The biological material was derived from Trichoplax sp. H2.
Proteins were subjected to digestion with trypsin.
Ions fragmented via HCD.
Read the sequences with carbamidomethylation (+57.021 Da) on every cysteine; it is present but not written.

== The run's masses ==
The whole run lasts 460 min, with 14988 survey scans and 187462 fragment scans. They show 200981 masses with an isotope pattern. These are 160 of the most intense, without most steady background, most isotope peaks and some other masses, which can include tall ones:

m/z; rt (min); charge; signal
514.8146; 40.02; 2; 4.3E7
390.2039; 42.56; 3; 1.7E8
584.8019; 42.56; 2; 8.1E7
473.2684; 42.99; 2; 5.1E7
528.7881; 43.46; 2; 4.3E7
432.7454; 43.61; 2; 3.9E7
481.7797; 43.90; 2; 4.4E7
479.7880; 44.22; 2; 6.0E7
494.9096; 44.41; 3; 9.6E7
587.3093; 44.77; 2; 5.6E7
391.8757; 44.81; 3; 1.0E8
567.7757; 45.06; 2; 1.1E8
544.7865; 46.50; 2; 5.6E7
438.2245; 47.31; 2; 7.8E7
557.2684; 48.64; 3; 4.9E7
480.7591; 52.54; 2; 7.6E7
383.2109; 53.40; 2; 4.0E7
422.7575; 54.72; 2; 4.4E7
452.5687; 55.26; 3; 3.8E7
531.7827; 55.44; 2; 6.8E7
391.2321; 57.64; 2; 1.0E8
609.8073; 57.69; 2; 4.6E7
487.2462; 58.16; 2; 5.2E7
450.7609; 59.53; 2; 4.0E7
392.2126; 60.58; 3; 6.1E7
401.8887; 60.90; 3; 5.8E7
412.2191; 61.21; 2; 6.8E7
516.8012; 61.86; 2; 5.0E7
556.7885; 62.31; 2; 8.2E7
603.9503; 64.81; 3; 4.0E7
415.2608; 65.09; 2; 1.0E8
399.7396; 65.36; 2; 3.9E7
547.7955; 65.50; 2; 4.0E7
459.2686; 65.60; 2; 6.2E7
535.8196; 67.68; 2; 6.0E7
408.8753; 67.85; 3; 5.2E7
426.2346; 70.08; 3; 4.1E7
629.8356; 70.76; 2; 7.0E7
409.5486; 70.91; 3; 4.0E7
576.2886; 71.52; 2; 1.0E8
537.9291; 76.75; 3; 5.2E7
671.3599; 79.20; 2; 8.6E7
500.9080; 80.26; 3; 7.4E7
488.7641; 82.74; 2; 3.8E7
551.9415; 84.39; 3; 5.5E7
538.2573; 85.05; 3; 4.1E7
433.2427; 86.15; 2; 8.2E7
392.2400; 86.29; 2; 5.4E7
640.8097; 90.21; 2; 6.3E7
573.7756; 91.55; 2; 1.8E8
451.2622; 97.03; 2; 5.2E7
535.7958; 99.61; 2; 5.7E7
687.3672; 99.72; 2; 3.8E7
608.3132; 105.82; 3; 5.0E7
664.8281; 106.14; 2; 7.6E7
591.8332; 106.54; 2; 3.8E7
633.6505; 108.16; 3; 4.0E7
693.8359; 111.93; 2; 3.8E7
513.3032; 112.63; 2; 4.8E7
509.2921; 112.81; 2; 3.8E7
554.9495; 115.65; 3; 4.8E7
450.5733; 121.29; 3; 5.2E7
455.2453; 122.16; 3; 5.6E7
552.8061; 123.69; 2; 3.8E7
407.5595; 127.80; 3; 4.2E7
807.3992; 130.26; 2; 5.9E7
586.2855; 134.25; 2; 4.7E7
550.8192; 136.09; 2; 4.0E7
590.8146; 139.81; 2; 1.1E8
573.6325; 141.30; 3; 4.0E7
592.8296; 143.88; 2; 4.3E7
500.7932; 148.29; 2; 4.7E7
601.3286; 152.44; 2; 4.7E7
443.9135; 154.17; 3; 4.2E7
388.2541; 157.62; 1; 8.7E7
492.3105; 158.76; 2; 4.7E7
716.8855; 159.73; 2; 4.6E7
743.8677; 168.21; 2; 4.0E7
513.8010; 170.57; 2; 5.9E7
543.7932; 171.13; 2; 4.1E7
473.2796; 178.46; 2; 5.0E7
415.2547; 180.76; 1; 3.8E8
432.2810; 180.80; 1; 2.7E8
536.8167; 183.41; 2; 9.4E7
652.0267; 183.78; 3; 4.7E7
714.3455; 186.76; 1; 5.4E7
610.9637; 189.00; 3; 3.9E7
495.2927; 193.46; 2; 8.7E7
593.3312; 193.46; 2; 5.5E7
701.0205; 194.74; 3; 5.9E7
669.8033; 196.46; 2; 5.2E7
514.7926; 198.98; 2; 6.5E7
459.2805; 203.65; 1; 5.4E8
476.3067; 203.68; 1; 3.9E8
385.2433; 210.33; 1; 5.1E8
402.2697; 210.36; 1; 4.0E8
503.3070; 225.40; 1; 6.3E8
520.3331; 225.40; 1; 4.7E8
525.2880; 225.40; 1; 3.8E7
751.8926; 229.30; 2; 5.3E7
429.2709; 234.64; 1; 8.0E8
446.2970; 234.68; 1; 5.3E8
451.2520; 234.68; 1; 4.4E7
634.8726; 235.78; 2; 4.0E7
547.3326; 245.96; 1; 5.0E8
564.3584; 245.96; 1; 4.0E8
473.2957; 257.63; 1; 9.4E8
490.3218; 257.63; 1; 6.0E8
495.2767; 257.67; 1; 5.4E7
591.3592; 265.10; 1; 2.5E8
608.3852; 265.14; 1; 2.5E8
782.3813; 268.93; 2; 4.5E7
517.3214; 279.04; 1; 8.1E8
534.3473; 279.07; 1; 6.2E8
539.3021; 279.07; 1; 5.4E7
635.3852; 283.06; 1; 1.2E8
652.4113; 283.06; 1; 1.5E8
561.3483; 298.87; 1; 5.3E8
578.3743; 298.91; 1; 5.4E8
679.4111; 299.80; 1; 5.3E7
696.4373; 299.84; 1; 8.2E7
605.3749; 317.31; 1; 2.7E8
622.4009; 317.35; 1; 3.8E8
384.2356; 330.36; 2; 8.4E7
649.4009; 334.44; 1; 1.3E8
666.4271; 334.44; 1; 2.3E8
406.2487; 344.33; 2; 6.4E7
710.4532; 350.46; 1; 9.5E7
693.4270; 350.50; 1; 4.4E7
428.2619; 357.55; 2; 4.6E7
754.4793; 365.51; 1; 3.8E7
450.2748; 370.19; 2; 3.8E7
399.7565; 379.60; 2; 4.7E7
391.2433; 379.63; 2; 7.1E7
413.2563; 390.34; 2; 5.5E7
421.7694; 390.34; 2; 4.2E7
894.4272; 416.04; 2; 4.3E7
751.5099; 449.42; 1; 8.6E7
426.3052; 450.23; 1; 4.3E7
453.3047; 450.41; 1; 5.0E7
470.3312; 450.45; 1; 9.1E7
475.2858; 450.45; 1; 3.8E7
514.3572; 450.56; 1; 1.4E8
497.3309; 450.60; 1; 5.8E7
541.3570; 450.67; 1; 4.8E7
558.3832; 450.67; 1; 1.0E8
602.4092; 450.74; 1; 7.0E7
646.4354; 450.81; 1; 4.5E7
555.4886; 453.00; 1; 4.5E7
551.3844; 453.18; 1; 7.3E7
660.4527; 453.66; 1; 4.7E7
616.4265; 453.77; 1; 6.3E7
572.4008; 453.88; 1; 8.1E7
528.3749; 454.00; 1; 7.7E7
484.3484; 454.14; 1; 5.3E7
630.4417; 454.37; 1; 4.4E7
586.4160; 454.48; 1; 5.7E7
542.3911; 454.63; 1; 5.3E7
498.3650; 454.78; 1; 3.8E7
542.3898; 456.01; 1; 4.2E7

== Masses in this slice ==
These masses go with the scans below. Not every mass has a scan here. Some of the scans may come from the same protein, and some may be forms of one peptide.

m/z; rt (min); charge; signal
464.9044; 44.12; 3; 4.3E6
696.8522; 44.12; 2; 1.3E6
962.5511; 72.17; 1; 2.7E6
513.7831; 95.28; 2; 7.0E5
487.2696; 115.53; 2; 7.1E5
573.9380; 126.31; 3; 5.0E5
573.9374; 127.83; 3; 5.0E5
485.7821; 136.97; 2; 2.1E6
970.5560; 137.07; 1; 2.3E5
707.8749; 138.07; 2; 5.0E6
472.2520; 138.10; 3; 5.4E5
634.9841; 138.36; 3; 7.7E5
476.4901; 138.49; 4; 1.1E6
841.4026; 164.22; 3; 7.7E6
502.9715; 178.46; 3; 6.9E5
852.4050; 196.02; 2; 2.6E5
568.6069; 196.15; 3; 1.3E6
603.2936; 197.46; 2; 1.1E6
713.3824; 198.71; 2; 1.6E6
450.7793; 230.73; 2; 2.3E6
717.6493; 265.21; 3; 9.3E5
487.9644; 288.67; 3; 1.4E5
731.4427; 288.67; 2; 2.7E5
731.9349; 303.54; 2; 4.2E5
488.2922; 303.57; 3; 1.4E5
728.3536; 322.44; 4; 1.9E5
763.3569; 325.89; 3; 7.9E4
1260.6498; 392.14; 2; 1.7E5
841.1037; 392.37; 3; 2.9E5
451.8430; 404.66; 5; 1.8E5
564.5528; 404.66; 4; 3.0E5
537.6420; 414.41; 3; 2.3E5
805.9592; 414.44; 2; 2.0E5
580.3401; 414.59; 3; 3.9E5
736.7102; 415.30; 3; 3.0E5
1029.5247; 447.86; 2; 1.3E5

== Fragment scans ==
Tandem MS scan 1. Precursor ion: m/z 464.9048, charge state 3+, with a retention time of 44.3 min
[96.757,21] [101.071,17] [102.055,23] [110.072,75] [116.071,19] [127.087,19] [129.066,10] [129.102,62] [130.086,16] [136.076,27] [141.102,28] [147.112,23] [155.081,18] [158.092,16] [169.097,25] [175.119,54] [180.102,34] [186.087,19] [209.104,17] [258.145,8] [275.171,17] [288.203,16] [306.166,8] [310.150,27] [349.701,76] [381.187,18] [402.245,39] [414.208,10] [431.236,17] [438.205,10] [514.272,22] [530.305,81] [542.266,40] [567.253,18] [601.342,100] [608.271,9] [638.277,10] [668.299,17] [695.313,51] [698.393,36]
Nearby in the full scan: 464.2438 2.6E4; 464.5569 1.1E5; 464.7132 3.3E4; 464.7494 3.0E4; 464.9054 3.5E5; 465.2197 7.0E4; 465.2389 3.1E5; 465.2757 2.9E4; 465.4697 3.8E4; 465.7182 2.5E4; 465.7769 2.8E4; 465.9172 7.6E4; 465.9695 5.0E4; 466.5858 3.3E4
What it could be:
1. TAHAGEAGPAQNIR, 99%
Peak identities:
y1 175.119
y2 288.203
y3 402.245
y4 530.305
y5 601.342
y6 698.393
y6++ 349.701
b3 310.150
b4 381.187
b5 438.205
b6 567.253
b8 695.313
y1-NH3 158.092
b2-H2O 155.081
int(AG) 129.066
int(PA-CO) 141.102
int(PA) 169.097
int(AH) 209.104
immonium Q 101.071
immonium E 102.055
immonium H 110.072

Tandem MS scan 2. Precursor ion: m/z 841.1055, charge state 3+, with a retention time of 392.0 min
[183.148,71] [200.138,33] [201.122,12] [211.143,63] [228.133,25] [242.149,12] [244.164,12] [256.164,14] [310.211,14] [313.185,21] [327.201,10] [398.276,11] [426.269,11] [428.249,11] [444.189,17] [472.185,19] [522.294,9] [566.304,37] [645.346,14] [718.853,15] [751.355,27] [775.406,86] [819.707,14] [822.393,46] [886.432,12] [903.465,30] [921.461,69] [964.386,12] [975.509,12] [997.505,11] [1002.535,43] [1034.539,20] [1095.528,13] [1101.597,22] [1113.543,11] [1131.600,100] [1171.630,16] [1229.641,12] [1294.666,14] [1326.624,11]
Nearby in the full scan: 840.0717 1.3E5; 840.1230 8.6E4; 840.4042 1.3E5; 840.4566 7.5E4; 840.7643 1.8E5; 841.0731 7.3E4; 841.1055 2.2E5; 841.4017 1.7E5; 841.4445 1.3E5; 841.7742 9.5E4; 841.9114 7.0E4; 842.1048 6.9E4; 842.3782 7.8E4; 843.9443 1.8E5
What it could be:
1. GVVGIDVAGDETLYPIVANDEFVK via the M+1 peak, 90%
Peak identities:
y4 522.294
y6 751.355
y7 822.393
y8 921.461
y9 1034.539
y10 1131.600
y10++ 566.304
y11 1294.666
b3 256.164
b4 313.185
b5 426.269
b12 1113.543
y8-H2O 903.465
b12-H2O 1095.528
a5 398.276
int(PI-CO) 183.148
int(PI) 211.143
int(VAG) 228.133
int(PIV) 310.211

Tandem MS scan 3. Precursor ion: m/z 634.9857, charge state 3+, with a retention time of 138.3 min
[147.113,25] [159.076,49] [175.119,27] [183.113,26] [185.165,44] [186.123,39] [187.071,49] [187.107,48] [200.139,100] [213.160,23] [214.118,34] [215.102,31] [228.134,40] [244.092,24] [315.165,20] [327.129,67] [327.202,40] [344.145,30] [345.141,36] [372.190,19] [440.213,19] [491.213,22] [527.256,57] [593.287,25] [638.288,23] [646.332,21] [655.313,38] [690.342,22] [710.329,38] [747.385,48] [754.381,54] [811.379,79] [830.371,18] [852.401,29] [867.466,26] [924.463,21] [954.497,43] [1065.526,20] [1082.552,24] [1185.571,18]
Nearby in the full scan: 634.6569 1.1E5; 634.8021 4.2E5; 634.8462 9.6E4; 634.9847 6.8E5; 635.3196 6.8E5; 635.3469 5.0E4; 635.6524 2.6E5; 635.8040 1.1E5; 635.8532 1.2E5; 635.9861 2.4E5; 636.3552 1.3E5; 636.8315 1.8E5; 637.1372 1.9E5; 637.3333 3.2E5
What it could be:
1. AKDVEFMQSLVQHQDK, 99%
Peak identities:
y1 147.113
y4 527.256
y5 655.313
y6 754.381
y7 867.466
y8 954.497
y9 1082.552
y14++ 852.401
b2 200.139
b3 315.165
b6 690.342
y3-H2O 372.190
y5-NH3 638.288
y9-NH3 1065.526
b2-NH3 183.113
int(DVE) 344.145
int(DVEF) 491.213
Another precursor seems to contribute: DAGTITGM[Oxidation]TVMR/2 at m/z 634.80, with y1 175.119, b2 187.071, b3 244.092, b4 345.141, y6 710.329, y7 811.379, y8 924.463

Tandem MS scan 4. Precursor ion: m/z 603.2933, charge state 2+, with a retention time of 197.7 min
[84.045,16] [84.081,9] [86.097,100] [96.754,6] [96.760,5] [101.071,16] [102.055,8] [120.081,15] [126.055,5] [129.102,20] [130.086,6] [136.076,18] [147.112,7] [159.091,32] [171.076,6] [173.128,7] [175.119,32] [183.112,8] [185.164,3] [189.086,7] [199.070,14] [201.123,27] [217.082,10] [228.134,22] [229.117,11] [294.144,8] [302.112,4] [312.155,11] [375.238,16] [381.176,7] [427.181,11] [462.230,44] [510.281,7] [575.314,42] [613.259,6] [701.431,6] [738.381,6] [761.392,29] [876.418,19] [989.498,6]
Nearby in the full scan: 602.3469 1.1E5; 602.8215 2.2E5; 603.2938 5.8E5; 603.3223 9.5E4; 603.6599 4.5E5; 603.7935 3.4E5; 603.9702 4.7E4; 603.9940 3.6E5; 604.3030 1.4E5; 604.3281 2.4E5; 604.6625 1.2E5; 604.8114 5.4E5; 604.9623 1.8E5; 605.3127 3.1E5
What it could be:
1. ESLDWLSAER, 99%
Peak identities:
y1 175.119
y4 462.230
y5 575.314
y6 761.392
y7 876.418
y8 989.498
b2 217.082
b2-H2O 199.070
b3-H2O 312.155
b4-H2O 427.181
b5-H2O 613.259
a1 102.055
a2 189.086
int(SL-CO) 173.128
int(SL-H2O) 183.112
int(SL) 201.123
int(LD) 229.117
int(DW) 302.112
immonium E-H2O 84.045
immonium L/I 86.097
immonium W 159.091

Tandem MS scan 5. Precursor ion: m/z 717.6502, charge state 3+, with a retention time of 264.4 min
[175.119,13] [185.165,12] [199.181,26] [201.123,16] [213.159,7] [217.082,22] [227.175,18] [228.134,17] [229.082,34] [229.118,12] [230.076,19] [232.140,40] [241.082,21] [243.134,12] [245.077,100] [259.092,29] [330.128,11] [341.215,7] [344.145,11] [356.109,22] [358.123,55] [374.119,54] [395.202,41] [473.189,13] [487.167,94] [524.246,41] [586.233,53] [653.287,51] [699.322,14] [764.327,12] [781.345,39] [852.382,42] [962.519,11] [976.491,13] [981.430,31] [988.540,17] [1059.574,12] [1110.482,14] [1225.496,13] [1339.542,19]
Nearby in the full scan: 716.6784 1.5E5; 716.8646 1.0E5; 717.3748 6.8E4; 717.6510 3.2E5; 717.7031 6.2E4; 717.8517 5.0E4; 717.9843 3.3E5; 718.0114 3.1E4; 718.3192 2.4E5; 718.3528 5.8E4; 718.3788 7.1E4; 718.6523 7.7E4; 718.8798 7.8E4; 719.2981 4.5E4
What it could be: unidentified

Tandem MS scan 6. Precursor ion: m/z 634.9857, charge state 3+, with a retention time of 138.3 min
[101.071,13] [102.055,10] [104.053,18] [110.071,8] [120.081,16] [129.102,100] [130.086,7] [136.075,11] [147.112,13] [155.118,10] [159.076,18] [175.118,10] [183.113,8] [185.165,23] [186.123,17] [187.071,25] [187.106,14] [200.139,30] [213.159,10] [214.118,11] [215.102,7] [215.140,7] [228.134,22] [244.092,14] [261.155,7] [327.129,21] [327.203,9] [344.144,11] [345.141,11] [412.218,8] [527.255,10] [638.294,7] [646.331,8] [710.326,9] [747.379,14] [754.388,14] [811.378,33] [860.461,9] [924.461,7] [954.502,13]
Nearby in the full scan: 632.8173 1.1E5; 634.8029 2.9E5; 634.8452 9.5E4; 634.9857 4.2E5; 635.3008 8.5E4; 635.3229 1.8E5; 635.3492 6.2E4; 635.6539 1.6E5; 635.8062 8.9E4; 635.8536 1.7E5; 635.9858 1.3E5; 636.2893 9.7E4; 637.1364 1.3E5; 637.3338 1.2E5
Same precursor as scan 3 and at about the same time. Recurring here: that scan's b2, y1, y4, y6 and y8.
What it could be:
1. AKDVEFMQSLVQHQDK, 90%
Peak identities:
y1 147.112
y4 527.255
y6 754.388
y8 954.502
b2 200.139
y1-H2O 129.102
y1-NH3 130.086
y5-NH3 638.294
b2-NH3 183.113
int(DVE) 344.144
immonium Q 101.071
immonium E 102.055
immonium M 104.053
immonium H 110.071
immonium F 120.081
Another precursor seems to contribute: DAGTITGM[Oxidation]TVMR/2 at m/z 634.80, with y1 175.118, b2 187.071, b3 244.092, b4 345.141, y7 811.378, y8 924.461

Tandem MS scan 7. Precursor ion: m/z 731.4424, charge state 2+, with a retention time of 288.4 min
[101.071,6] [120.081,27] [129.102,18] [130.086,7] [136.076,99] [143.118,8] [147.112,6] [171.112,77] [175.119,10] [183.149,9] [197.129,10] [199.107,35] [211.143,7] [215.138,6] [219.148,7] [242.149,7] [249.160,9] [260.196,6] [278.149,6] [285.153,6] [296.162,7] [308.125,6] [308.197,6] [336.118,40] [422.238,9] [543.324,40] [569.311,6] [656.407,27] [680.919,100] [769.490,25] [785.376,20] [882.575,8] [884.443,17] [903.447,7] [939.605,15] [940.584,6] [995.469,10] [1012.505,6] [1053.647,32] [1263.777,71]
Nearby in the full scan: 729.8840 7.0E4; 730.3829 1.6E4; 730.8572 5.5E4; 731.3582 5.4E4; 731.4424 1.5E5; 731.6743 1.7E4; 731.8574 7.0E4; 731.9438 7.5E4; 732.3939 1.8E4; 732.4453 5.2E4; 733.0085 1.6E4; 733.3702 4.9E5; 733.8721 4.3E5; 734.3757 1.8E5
What it could be:
1. TPPLNGLILPGITR, 99%
Peak identities:
y1 175.119
y5 543.324
y6 656.407
y7 769.490
y8 882.575
y9 939.605
y10 1053.647
y12 1263.777
y13++ 680.919
b2 199.107
b3 296.162
b3-H2O 278.149
a2 171.112
int(PL-CO) 183.149
int(IT-H2O) 197.129
int(PL) 211.143
int(IT) 215.138
int(LNG) 285.153
int(PPL) 308.197
int(PPLN) 422.238

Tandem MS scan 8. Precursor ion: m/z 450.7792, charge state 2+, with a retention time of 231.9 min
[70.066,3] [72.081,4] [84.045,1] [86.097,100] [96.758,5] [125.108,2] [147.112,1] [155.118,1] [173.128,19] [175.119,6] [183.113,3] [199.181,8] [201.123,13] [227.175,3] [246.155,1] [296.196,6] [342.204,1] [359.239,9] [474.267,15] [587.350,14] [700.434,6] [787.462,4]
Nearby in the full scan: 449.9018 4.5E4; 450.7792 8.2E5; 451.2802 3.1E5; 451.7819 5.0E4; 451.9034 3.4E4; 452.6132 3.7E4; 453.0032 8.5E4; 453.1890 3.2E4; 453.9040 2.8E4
What it could be:
1. LSLLDIAR, 99%
Peak identities:
y1 175.119
y2 246.155
y3 359.239
y4 474.267
y5 587.350
y6 700.434
y7 787.462
b2 201.123
y6-NH3++ 342.204
b2-H2O 183.113
b3-H2O 296.196
a2 173.128
int(LL-CO) 199.181
int(LL) 227.175
immonium L/I 86.097

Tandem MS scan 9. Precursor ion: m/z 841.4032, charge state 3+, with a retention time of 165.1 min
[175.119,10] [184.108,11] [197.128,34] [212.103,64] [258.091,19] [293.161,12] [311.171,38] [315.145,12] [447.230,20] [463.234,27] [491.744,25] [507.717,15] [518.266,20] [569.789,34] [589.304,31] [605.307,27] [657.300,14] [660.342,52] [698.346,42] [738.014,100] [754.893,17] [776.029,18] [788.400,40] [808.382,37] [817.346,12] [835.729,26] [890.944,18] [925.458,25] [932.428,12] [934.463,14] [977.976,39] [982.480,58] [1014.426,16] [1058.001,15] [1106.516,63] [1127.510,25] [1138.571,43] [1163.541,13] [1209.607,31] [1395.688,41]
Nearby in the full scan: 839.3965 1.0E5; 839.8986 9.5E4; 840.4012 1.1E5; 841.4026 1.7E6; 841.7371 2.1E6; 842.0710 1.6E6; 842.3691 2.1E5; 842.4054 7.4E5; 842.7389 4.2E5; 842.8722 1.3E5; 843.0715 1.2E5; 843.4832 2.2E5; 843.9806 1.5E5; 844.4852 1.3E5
What it could be: unidentified

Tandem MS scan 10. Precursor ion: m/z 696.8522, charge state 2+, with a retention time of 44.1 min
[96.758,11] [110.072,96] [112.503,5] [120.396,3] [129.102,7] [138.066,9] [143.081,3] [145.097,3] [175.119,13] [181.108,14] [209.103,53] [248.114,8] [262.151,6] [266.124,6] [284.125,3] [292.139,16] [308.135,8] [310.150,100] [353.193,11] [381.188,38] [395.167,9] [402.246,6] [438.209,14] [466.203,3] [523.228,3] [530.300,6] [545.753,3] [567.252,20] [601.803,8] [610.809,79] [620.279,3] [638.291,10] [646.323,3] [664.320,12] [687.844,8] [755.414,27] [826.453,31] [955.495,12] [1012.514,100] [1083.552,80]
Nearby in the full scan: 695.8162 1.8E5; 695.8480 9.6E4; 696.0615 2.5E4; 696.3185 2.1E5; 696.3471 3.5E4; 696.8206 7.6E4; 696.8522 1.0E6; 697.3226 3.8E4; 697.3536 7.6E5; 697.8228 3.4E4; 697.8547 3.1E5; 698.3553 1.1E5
The same neutral mass as scan 1, in a different charge state and at about the same time. Shared peaks include scan 1's b3, b4, b5, b6, y1, y3 and y4.
What it could be:
1. TAHAGEAGPAQNIR, 99%
Peak identities:
y1 175.119
y3 402.246
y4 530.300
y7 755.414
y8 826.453
y9 955.495
y10 1012.514
y11 1083.552
y12++ 610.809
y13++ 646.323
b3 310.150
b4 381.188
b5 438.209
b6 567.252
b7 638.291
y12-H2O++ 601.803
b3-H2O 292.139
b7-H2O 620.279
a2 145.097
a4 353.193
precursor-H2O++ 687.844
int(AH-CO) 181.108
int(AH) 209.103
int(HAG) 266.124
int(HAGE) 395.167
immonium H 110.072

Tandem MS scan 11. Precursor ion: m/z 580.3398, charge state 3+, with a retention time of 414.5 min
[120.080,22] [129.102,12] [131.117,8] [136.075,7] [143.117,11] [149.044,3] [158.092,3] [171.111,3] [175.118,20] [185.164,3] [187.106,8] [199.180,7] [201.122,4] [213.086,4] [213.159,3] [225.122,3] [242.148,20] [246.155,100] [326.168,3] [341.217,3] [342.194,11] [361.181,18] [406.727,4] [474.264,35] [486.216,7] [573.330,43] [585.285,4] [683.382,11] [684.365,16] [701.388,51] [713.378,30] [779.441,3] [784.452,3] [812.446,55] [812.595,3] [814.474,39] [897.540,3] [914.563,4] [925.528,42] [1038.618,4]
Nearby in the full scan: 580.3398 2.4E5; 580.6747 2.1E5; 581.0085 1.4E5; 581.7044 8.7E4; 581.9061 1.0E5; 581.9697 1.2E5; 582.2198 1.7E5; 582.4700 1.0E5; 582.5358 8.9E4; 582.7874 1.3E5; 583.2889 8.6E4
What it could be:
1. KVVEAADVILQVLDAR, 99%
Peak identities:
y1 175.118
y2 246.155
y3 361.181
y4 474.264
y5 573.330
y6 701.388
y7 814.474
b7 713.378
b8 812.446
b8++ 406.727
b9 925.528
b10 1038.618
y1-NH3 158.092
y6-H2O 683.382
y6-NH3 684.365
y6-H2O++ 342.194
a8 784.452
a9 897.540
int(VI-CO) 185.164
int(VI) 213.159
int(LQ) 242.148
int(LQV) 341.217

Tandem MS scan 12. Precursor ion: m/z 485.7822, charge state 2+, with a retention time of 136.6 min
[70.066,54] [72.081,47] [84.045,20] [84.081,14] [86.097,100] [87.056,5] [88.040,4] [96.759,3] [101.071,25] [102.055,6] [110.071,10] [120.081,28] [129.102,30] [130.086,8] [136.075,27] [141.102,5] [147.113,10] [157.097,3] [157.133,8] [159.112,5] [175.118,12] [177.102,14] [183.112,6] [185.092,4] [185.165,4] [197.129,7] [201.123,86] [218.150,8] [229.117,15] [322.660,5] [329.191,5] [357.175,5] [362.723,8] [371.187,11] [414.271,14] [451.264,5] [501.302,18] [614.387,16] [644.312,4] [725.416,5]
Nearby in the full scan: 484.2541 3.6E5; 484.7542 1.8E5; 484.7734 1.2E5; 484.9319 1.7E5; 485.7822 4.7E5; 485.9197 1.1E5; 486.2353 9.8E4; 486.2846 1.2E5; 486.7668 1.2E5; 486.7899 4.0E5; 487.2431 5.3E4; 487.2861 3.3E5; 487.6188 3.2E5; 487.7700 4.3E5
What it could be:
1. DLQISPVAK, 99%
Peak identities:
y1 147.113
y2 218.150
y4 414.271
y5 501.302
y6 614.387
b2 229.117
b3 357.175
y1-H2O 129.102
y1-NH3 130.086
y7-NH3 725.416
y7-H2O++ 362.723
a1 88.040
a2 201.123
int(SP-CO) 157.097
int(SP) 185.092
int(PV) 197.129
immonium P 70.066
immonium V 72.081
immonium Q-NH3 84.045
immonium K-NH3 84.081
immonium L/I 86.097
immonium Q 101.071

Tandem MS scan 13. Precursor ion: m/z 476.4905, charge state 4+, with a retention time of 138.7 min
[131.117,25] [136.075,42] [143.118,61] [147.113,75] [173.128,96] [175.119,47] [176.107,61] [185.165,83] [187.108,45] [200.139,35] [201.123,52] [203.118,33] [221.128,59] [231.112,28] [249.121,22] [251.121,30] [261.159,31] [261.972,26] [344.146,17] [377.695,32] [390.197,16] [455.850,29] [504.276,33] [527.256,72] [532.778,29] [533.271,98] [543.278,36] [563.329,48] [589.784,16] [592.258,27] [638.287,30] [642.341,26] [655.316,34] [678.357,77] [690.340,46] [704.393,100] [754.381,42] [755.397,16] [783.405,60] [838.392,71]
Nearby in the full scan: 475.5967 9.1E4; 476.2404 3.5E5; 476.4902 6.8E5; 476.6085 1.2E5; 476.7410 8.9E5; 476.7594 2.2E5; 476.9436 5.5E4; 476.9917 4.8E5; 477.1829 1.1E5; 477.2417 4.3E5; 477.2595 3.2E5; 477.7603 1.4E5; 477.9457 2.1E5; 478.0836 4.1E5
Same neutral mass as scan 3, at another charge and at about the same time. Recurring here: that scan's b2, b6, y1, y4, y5 and y6.
What it could be:
1. AKDVEFMQSLVQHQDK, 99%
Peak identities:
y1 147.113
y3 390.197
y4 527.256
y5 655.316
y6 754.381
y6++ 377.695
b2 200.139
b5 543.278
b6 690.340
y5-NH3 638.287
y9-H2O++ 532.778
y9-NH3++ 533.271
int(DVE) 344.146

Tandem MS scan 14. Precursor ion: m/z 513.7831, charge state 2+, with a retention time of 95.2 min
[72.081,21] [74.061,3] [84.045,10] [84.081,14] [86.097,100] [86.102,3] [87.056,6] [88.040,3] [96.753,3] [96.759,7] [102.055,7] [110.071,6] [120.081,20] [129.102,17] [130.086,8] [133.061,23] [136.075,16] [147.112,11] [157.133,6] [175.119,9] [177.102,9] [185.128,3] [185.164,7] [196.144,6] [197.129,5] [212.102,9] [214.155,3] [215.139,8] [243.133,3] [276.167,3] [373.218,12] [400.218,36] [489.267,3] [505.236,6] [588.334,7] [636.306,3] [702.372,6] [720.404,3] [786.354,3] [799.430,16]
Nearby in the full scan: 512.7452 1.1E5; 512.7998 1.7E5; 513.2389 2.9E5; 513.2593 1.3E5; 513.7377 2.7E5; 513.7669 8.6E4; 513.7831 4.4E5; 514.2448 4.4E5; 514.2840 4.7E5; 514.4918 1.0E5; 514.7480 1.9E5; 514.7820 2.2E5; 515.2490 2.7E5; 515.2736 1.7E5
What it could be:
1. GGIPNVEAAAK, 99%
Peak identities:
y1 147.112
y5 489.267
y6 588.334
y7 702.372
y8 799.430
y8++ 400.218
y1-H2O 129.102
y1-NH3 130.086
a2 87.056
int(PN) 212.102
immonium V 72.081
immonium E-H2O 84.045
immonium K-NH3 84.081
immonium L/I 86.097
immonium E 102.055

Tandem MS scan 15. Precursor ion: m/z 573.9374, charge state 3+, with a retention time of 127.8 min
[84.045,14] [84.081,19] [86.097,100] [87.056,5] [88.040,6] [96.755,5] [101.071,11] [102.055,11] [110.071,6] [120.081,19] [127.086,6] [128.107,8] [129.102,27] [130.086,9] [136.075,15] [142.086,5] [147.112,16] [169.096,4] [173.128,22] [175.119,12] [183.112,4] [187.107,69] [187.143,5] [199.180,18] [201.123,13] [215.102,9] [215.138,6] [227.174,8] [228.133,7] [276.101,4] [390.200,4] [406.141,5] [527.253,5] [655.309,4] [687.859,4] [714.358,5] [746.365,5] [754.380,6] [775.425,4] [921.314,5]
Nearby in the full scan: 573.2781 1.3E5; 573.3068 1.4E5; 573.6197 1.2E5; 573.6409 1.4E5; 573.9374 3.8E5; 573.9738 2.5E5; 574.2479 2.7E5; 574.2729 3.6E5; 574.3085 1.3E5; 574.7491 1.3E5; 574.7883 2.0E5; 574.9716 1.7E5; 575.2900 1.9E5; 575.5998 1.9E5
Relative to scan 13, this peptide measures about 183.14 Da lighter. Shared peaks include that scan's y1, y3, y4, y5 and y6.
What it could be:
1. DVEFM[Oxidation]QSLVQHQDK, 90%
Peak identities:
y1 147.112
y3 390.200
y4 527.253
y5 655.309
y6 754.380
b2 215.102
y1-H2O 129.102
y1-NH3 130.086
a1 88.040
a2 187.107
int(SL-CO) 173.128
int(SL-H2O) 183.112
int(SL) 201.123
int(VQ) 228.133
int(M[Oxidation]Q) 276.101
immonium E-H2O 84.045
immonium K-NH3 84.081
immonium L/I 86.097
immonium Q 101.071
immonium E 102.055
immonium H 110.071
immonium F 120.081

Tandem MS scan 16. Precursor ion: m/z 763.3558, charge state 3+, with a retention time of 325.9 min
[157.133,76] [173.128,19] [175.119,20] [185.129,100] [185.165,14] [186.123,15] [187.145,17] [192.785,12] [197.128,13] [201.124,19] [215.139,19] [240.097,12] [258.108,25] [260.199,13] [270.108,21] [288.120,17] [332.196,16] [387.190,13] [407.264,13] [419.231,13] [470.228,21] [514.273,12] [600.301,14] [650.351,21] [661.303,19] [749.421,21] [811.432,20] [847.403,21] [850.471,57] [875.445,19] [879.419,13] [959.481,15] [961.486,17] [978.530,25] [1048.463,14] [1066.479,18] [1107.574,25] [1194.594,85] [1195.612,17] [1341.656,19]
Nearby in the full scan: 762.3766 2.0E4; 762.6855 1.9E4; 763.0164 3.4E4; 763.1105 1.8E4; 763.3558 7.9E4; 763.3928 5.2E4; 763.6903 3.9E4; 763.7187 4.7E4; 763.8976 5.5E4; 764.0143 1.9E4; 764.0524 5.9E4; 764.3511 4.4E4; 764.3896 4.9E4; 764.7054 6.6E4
What it could be: none found

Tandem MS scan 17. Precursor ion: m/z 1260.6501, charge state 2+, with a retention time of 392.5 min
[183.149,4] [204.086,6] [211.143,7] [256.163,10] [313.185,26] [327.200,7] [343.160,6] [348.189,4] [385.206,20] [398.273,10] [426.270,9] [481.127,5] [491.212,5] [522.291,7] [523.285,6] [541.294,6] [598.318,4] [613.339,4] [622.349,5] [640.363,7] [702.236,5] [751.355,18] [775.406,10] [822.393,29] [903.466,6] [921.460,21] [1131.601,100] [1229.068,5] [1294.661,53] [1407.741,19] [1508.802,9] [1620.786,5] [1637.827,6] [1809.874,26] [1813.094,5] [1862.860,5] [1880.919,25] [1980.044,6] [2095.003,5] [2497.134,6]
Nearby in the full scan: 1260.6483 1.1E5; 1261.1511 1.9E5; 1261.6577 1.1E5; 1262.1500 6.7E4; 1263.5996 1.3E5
What it could be:
1. GVVGIDVAGDETLYPIVANDEFVK, 99%
Peak identities:
y4 522.291
y6 751.355
y7 822.393
y8 921.460
y10 1131.601
y11 1294.661
y12 1407.741
y13 1508.802
y14 1637.827
y16 1809.874
y17 1880.919
y19 2095.003
b3 256.163
b4 313.185
b5 426.270
b6 541.294
b7 640.363
y14-NH3 1620.786
b6-H2O 523.285
b7-H2O 622.349
a5 398.273
int(PI-CO) 183.149
int(PI) 211.143
int(DVAG) 343.160
int(VGID) 385.206
int(DEFV) 491.212

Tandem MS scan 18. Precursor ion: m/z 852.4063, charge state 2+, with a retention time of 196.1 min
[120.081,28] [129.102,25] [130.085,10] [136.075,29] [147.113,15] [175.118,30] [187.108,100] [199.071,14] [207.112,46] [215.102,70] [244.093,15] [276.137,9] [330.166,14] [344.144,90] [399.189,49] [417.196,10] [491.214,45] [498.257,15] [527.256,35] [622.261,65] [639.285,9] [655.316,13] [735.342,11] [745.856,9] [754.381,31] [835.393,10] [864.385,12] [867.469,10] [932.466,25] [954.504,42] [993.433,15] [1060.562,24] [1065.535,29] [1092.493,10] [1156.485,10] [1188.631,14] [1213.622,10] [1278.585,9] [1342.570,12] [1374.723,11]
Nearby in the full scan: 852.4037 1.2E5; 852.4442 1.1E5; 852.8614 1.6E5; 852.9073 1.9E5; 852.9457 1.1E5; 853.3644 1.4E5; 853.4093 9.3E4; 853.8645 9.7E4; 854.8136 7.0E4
Relative to scan 15, this peptide measures about 15.99 Da lighter. Recurring here: that scan's b2, y1, y4, y5 and y6.
What it could be:
1. DVEFMQSLVQHQDK, 99%
Peak identities:
y1 147.113
y4 527.256
y5 655.316
y6 754.381
y7 867.469
y8 954.504
b2 215.102
b3 344.144
b4 491.214
b5 622.261
y1-H2O 129.102
y1-NH3 130.085
y9-NH3 1065.535
a2 187.108
int(QD) 244.093
immonium F 120.081

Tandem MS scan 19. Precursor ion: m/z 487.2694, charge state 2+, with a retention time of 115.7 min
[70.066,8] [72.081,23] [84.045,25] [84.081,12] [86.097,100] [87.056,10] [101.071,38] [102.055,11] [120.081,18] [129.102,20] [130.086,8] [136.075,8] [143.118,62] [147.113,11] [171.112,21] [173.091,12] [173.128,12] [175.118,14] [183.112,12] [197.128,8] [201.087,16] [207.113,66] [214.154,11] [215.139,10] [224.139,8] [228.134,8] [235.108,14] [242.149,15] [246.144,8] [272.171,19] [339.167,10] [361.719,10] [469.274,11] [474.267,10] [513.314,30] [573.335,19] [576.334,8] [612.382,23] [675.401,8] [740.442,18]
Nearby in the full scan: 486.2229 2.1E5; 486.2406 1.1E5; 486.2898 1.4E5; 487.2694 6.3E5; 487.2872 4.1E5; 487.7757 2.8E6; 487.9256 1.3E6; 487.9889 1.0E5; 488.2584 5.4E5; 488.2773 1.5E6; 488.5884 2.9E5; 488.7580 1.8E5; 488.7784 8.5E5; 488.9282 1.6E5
What it could be:
1. AETVVDLAR, 99%
Peak identities:
y1 175.118
y4 474.267
y5 573.335
b2 201.087
a2 173.091
immonium V 72.081
immonium E-H2O 84.045
immonium L/I 86.097
immonium E 102.055

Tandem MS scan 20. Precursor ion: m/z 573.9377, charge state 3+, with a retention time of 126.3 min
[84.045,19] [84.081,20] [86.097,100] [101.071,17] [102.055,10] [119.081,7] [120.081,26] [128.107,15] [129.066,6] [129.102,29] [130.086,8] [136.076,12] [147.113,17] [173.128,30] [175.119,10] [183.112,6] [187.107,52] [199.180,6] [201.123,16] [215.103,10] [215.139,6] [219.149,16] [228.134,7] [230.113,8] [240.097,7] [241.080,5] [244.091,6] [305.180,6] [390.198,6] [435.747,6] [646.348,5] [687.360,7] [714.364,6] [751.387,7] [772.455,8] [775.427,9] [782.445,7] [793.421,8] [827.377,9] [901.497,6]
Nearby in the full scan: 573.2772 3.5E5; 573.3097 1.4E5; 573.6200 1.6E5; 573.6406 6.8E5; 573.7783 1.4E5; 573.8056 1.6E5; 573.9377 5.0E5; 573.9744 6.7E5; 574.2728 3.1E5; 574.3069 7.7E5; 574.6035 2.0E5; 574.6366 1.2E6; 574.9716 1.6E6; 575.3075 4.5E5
Same precursor as scan 15. Recurring here: that scan's b2, y1 and y3.
What it could be:
1. DVEFM[Oxidation]QSLVQHQDK, 60%
Peak identities:
y1 147.113
y3 390.198
b2 215.103
y1-H2O 129.102
y1-NH3 130.086
a2 187.107
immonium E-H2O 84.045
immonium K-NH3 84.081
immonium L/I 86.097
immonium Q 101.071
immonium E 102.055
immonium F 120.081

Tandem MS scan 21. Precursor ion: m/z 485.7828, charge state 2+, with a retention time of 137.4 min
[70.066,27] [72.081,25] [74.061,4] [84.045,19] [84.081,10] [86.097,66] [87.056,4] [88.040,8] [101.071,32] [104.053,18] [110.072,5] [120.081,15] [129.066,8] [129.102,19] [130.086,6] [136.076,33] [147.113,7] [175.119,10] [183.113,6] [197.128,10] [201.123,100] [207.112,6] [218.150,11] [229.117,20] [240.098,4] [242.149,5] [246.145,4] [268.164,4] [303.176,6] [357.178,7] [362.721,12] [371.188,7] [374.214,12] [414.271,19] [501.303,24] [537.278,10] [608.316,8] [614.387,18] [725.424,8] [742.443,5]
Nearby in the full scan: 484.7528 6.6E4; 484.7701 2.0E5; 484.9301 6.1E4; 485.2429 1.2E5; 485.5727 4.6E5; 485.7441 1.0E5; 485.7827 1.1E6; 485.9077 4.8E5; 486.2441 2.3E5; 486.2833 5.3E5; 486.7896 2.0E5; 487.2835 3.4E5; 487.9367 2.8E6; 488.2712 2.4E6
The same precursor as scan 12. Recurring here: that scan's b2, b3, y1, y2, y4, y5 and y6.
What it could be:
1. DLQISPVAK, 99%
Peak identities:
y1 147.113
y2 218.150
y4 414.271
y5 501.303
y6 614.387
y7 742.443
b2 229.117
b3 357.178
y1-H2O 129.102
y1-NH3 130.086
y5-H2O++ 242.149
y7-NH3 725.424
y7-H2O++ 362.721
a1 88.040
a2 201.123
int(PV) 197.128
int(PVA) 268.164
immonium P 70.066
immonium V 72.081
immonium Q-NH3 84.045
immonium K-NH3 84.081
immonium L/I 86.097
immonium Q 101.071

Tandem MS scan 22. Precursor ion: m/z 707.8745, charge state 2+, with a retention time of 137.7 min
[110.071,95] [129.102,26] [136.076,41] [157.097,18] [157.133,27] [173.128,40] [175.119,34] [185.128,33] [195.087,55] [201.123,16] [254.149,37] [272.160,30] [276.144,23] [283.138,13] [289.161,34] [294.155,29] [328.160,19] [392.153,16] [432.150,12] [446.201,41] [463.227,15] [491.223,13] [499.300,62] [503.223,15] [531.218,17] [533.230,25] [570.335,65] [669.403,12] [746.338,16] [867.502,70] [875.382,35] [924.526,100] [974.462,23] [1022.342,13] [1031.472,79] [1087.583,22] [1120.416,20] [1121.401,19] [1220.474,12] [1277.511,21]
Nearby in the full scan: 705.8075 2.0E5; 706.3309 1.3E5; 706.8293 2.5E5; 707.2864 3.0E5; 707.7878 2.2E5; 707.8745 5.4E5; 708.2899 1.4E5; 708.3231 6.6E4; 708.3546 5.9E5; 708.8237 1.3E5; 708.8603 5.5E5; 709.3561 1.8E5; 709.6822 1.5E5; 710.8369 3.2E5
What it could be:
1. VGGNYGPTVAPLNR, 99%
Peak identities:
y1 175.119
y2 289.161
y4 499.300
y5 570.335
y6 669.403
y8 867.502
y9 924.526
y10 1087.583
b2 157.097
b4 328.160
b5 491.223
b8 746.338
b6-NH3 531.218
a2 129.102
a5 463.227
int(TV-CO) 173.128
int(TV) 201.123
int(TVA-H2O) 254.149
int(TVA) 272.160
int(GGNY) 392.153
immonium Y 136.076

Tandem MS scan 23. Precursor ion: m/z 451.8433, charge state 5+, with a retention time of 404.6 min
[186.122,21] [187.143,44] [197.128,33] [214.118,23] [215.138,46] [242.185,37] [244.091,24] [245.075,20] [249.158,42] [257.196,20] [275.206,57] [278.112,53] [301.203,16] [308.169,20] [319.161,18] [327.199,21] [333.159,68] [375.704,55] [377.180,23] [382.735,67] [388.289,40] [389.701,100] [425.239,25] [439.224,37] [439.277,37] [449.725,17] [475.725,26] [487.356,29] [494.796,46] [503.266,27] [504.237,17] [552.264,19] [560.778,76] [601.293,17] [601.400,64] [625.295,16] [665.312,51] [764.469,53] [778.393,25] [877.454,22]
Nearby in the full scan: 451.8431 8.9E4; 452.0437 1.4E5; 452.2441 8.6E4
What it could be:
1. IGHGYHLVQDEELYNVIKK, 99%
Peak identities:
y2 275.206
y3 388.289
y4 487.356
y5 601.400
y5++ 301.203
y6 764.469
y6++ 382.735
y7++ 439.277
b3 308.169
b6 665.312
b6++ 333.159
b7 778.393
b7++ 389.701
b8 877.454
b9++ 503.266
b10++ 560.778
b11++ 625.295
b14+++ 552.264
y2-H2O 257.196
y8-H2O++ 494.796
int(NV-CO) 186.122
int(NV) 214.118
int(IK) 242.185
int(QD) 244.091
int(DE) 245.075
int(YN) 278.112
int(NVI) 327.199
int(YNV) 377.180

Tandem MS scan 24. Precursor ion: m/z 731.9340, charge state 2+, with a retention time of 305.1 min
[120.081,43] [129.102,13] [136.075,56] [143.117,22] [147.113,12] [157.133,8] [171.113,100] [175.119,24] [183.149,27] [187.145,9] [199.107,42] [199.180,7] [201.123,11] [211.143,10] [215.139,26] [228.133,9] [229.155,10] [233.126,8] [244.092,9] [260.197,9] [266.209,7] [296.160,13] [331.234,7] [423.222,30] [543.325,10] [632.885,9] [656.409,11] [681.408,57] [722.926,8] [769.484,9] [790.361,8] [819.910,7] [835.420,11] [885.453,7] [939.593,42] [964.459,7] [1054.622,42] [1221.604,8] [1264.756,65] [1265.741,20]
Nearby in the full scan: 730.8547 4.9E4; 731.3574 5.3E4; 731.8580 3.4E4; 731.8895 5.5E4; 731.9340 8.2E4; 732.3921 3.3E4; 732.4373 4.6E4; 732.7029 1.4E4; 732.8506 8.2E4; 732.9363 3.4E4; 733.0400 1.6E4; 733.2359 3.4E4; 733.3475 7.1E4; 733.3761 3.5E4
Against scan 7, this peptide measures about 0.98 Da heavier. Recurring here: that scan's b2, b3, y1, y5, y6, y7 and y9. Shifted by that mass, divided by the ion's charge: that scan's y10 to 1054.622, y12 to 1264.756, y13++ to 681.408.
What it could be:
1. TPPLN[Deamidated]GLILPGITR, 99%
Peak identities:
y1 175.119
y5 543.325
y6 656.409
y7 769.484
y9 939.593
y10 1054.622
y12 1264.756
y12++ 632.885
y13++ 681.408
b2 199.107
b3 296.160
a2 171.113
precursor-H2O++ 722.926
int(PL-CO) 183.149
int(IT-CO) 187.145
int(PL) 211.143
int(IT) 215.139
int(PPLN[Deamidated]) 423.222

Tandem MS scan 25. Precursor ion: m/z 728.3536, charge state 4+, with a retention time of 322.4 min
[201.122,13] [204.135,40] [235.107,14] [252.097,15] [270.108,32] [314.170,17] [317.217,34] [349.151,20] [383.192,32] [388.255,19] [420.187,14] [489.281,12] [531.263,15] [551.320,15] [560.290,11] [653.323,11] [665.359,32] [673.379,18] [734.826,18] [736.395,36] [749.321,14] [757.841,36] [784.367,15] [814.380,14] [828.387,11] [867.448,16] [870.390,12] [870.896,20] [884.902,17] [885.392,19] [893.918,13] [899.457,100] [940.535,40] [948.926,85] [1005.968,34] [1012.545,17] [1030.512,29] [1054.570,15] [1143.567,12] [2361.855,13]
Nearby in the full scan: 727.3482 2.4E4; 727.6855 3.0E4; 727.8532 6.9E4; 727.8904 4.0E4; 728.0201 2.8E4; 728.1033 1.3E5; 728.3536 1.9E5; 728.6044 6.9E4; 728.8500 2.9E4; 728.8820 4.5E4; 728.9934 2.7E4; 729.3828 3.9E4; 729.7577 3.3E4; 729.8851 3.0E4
What it could be: unassigned

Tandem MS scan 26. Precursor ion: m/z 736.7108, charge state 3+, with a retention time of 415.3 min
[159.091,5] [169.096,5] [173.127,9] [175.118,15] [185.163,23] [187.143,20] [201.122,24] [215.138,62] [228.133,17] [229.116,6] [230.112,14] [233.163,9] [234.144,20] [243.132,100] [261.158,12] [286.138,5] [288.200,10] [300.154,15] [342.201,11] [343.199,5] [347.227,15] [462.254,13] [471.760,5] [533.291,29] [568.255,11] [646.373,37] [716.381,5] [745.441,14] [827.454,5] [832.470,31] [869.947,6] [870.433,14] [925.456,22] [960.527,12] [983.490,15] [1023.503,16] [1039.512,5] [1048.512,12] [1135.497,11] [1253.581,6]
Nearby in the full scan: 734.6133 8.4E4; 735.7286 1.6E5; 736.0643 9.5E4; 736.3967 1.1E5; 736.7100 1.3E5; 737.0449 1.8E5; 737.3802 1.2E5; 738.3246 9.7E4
What it could be:
1. IEVQCFDKDLQSVLADLSK, 99%
Peak identities:
y2 234.144
y3 347.227
y4 462.254
y5 533.291
y6 646.373
y7 745.441
y8 832.470
y9 960.527
y13++ 716.381
y17++ 983.490
b2 243.132
b3 342.201
b9 1135.497
b9++ 568.255
y9-H2O++ 471.760
y16-NH3++ 925.456
y18-NH3++ 1039.512
a2 215.138
int(LS-CO) 173.127
int(LS) 201.122
int(VQ) 228.133
int(EV) 229.116
int(LAD) 300.154

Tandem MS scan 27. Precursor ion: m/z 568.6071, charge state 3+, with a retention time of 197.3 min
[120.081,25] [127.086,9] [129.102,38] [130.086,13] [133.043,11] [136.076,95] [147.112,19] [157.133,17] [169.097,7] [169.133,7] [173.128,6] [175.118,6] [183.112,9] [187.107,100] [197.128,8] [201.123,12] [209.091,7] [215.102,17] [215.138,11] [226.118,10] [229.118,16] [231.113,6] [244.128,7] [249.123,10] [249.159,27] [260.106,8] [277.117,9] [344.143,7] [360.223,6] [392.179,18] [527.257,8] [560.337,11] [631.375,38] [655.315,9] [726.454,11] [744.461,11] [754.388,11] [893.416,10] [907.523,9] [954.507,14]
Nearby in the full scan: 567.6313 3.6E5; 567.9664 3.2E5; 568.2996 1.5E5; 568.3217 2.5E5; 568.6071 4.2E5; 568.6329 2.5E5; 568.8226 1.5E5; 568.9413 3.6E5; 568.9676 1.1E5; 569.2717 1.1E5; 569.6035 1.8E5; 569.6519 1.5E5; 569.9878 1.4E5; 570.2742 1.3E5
The same neutral mass as scan 18, at another charge. The peaks in common include scan 18's b2, b3, y1, y4, y5, y6 and y8.
What it could be:
1. DVEFMQSLVQHQDK, 99%
Peak identities:
y1 147.112
y4 527.257
y5 655.315
y6 754.388
y8 954.507
b2 215.102
b3 344.143
y1-H2O 129.102
y1-NH3 130.086
y2-H2O 244.128
a2 187.107
immonium F 120.081
Another precursor seems to contribute: LDYIASLNVK/2 at m/z 568.32, with b2 229.118, y3 360.223, b3 392.179, y5 560.337, y6 631.375, y7 744.461, y8 907.523

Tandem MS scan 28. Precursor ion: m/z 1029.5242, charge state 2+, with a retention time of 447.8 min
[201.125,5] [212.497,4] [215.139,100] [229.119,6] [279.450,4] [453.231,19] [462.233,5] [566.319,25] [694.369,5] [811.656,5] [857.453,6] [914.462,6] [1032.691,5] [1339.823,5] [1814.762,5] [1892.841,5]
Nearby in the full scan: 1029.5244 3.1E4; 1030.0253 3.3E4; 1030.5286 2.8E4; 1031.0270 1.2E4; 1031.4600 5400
What it could be:
1. [Gln->pyro-Glu]-QIIDIQYGIIDSDWSIPV, 90%
Peak identities:
y2 215.139
b4 453.231
b5 566.319
b6 694.369
b7 857.453
b8 914.462
int(SI) 201.125
int(ID) 229.119
int(IQYG) 462.233

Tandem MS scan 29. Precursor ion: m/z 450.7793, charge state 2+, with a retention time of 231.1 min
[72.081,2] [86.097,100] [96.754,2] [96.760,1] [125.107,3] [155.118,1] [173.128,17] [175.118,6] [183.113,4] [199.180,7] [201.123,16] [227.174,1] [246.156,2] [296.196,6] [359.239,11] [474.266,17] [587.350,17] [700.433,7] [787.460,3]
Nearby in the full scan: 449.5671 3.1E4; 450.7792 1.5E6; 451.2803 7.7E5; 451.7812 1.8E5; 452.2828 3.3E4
The same precursor as scan 8. Shared peaks include that scan's b2, y1, y2, y3, y4, y5, y6 and y7.
What it could be:
1. LSLLDIAR, 99%
Peak identities:
y1 175.118
y2 246.156
y3 359.239
y4 474.266
y5 587.350
y6 700.433
y7 787.460
b2 201.123
b2-H2O 183.113
b3-H2O 296.196
a2 173.128
int(LL-CO) 199.180
int(LL) 227.174
immonium L/I 86.097

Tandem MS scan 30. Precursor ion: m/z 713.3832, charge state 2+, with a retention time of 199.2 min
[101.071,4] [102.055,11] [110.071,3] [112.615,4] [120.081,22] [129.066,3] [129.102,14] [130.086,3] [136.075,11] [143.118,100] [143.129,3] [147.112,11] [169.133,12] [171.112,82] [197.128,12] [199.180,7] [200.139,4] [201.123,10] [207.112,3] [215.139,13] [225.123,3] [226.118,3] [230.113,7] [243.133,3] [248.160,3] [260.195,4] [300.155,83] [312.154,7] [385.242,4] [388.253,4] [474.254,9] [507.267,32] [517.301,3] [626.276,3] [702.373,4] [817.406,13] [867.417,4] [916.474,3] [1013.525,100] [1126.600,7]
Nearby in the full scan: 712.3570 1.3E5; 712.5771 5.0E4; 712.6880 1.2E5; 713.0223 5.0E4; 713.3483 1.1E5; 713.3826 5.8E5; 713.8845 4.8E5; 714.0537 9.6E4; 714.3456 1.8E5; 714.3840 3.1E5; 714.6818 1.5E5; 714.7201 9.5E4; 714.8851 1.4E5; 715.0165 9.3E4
What it could be:
1. GIELPVDNAEQLK, 99%
Peak identities:
y1 147.112
y2 260.195
y3 388.253
y4 517.301
y6 702.373
y7 817.406
y8 916.474
y9 1013.525
y9++ 507.267
y10 1126.600
b2 171.112
b3 300.155
y1-H2O 129.102
y1-NH3 130.086
a2 143.118
int(PV-CO) 169.133
int(PV) 197.128
int(IE-CO) 215.139
int(IE-H2O) 225.123
int(IE) 243.133
int(PVD) 312.154
int(PVDNAE) 626.276
immonium Q 101.071
immonium E 102.055

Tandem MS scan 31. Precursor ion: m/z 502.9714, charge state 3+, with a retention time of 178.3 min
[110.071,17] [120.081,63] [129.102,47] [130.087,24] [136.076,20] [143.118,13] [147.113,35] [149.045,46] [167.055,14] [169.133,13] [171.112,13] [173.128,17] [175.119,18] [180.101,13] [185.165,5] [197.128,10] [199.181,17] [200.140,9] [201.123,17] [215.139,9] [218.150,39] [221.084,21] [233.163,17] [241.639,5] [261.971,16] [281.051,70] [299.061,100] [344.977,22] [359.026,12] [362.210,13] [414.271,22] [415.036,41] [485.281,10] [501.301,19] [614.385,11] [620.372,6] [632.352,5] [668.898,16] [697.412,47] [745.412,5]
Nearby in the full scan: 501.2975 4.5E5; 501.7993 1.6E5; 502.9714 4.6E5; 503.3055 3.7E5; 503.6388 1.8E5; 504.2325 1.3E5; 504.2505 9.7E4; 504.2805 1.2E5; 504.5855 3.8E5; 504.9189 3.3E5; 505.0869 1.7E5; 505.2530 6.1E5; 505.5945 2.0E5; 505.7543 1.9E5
Relative to scan 21, the neutral mass is about 536.34 Da heavier. Shared peaks include scan 21's y1, y2, y4, y5 and y6.
What it could be:
1. IGPIRDLQISPVAK, 99%
Peak identities:
y1 147.113
y2 218.150
y4 414.271
y5 501.301
y6 614.385
y11++ 620.372
y12++ 668.898
y13++ 697.412
b2 171.112
y1-H2O 129.102
y1-NH3 130.087
y2-H2O 200.140
y2-NH3 201.123
a2 143.118

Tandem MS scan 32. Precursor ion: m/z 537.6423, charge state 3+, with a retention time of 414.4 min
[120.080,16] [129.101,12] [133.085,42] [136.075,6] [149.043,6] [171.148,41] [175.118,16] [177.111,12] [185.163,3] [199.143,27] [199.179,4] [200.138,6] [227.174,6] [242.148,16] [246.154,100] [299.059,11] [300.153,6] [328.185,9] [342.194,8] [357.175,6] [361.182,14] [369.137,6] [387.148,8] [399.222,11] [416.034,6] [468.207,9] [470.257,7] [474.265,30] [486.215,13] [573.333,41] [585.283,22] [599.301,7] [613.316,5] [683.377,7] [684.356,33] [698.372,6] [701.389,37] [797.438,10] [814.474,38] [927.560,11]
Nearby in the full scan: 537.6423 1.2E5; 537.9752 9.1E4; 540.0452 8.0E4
Against scan 11, this peptide measures about 128.09 Da lighter. The peaks in common include scan 11's y1, y2, y3, y4, y5, y6 and y7. Shifted by that mass: that scan's b7 to 585.283 (b6 here), b8 to 684.356 (b7 here), b9 to 797.438 (b8 here).
What it could be:
1. VVEAADVILQVLDAR, 99%
Peak identities:
y1 175.118
y2 246.154
y3 361.182
y4 474.265
y5 573.333
y6 701.389
y7 814.474
y8 927.560
b2 199.143
b3 328.185
b4 399.222
b5 470.257
b6 585.283
b7 684.356
b8 797.438
y6-H2O 683.377
y6-H2O++ 342.194
y13-NH3++ 698.372
a2 171.148
int(IL-CO) 199.179
int(IL) 227.174
int(LQ) 242.148
int(VEA) 300.153
int(AADV) 357.175
int(EAAD) 387.148

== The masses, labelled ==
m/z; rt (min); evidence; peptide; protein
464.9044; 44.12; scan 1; TAHAGEAGPAQNIR; adenosine deaminase (B3S9Z6)
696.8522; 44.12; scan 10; TAHAGEAGPAQNIR; adenosine deaminase (B3S9Z6)
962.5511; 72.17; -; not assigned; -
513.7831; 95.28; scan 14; GGIPNVEAAAK; CP-type G domain-containing protein (B3RUV1)
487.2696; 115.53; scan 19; AETVVDLAR; adenosine deaminase (B3S9Z6)
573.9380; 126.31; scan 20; DVEFM[Oxidation]QSLVQHQDK (uncertain); Importin subunit alpha (B3RXH6), if the peptide is right
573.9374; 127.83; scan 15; DVEFM[Oxidation]QSLVQHQDK; Importin subunit alpha (B3RXH6)
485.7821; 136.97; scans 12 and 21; DLQISPVAK; Branched-chain-amino-acid aminotransferase (B3SBH7)
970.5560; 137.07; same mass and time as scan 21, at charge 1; DLQISPVAK; Branched-chain-amino-acid aminotransferase (B3SBH7)
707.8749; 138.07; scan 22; VGGNYGPTVAPLNR; Branched-chain-amino-acid aminotransferase (B3SBH7)
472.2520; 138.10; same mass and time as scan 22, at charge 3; VGGNYGPTVAPLNR; Branched-chain-amino-acid aminotransferase (B3SBH7)
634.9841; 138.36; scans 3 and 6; AKDVEFMQSLVQHQDK; Importin subunit alpha (B3RXH6)
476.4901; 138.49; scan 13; AKDVEFMQSLVQHQDK; Importin subunit alpha (B3RXH6)
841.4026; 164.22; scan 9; not assigned; -
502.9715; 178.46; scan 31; IGPIRDLQISPVAK; Branched-chain-amino-acid aminotransferase (B3SBH7)
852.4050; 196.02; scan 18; DVEFMQSLVQHQDK; Importin subunit alpha (B3RXH6)
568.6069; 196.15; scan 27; DVEFMQSLVQHQDK; Importin subunit alpha (B3RXH6)
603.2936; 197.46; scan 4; ESLDWLSAER; adenosine deaminase (B3S9Z6)
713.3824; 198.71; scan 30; GIELPVDNAEQLK; adenosine deaminase (B3S9Z6)
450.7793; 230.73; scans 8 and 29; LSLLDIAR; Branched-chain-amino-acid aminotransferase (B3SBH7)
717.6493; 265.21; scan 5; not assigned; -
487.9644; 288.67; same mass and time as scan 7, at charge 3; TPPLNGLILPGITR; Branched-chain-amino-acid aminotransferase (B3SBH7)
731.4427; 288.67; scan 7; TPPLNGLILPGITR; Branched-chain-amino-acid aminotransferase (B3SBH7)
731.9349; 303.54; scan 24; TPPLN[Deamidated]GLILPGITR; Branched-chain-amino-acid aminotransferase (B3SBH7)
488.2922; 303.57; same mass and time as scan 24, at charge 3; TPPLN[Deamidated]GLILPGITR; Branched-chain-amino-acid aminotransferase (B3SBH7)
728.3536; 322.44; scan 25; not assigned; -
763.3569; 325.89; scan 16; not assigned; -
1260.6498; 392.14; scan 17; GVVGIDVAGDETLYPIVANDEFVK; adenosine deaminase (B3S9Z6)
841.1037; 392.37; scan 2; GVVGIDVAGDETLYPIVANDEFVK via the M+1 peak; adenosine deaminase (B3S9Z6)
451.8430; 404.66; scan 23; IGHGYHLVQDEELYNVIKK; adenosine deaminase (B3S9Z6)
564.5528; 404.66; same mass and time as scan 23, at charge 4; IGHGYHLVQDEELYNVIKK; adenosine deaminase (B3S9Z6)
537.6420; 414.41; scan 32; VVEAADVILQVLDAR; CP-type G domain-containing protein (B3RUV1)
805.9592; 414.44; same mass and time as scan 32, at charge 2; VVEAADVILQVLDAR; CP-type G domain-containing protein (B3RUV1)
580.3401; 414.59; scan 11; KVVEAADVILQVLDAR; CP-type G domain-containing protein (B3RUV1)
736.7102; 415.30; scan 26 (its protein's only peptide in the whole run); IEVQCFDKDLQSVLADLSK; Tr-type G domain-containing protein (B3RS93) (rests on one peptide)
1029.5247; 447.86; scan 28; [Gln->pyro-Glu]-QIIDIQYGIIDSDWSIPV; Branched-chain-amino-acid aminotransferase (B3SBH7)

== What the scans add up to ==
- Scans 1, 2, 4, 10, 17, 19, 23 and 30: 6 peptides of adenosine deaminase (TRIADDRAFT_61081, B3S9Z6, Trichoplax adhaerens). These scans cover residues 90-98, 101-113, 243-266 and 279-321 of its 421 residues.
- Scans 3, 6, 13, 15, 18 and 27: 2 peptides of Importin subunit alpha (TRIADDRAFT_56212, B3RXH6, Trichoplax adhaerens). These scans cover residues 470-485 of its 533 residues. Scan 20 may belong here too.
- Scans 7, 8, 12, 21, 22, 24, 28, 29 and 31: 6 peptides of Branched-chain-amino-acid aminotransferase (TRIADDRAFT_61621, B3SBH7, Trichoplax adhaerens). These scans cover residues 50-63, 200-213, 255-276 and 345-362 of its 362 residues.
- Scans 11, 14 and 32: 3 peptides of CP-type G domain-containing protein (TRIADDRAFT_23415, B3RUV1, Trichoplax adhaerens). These scans cover residues 93-108 and 340-350 of its 405 residues.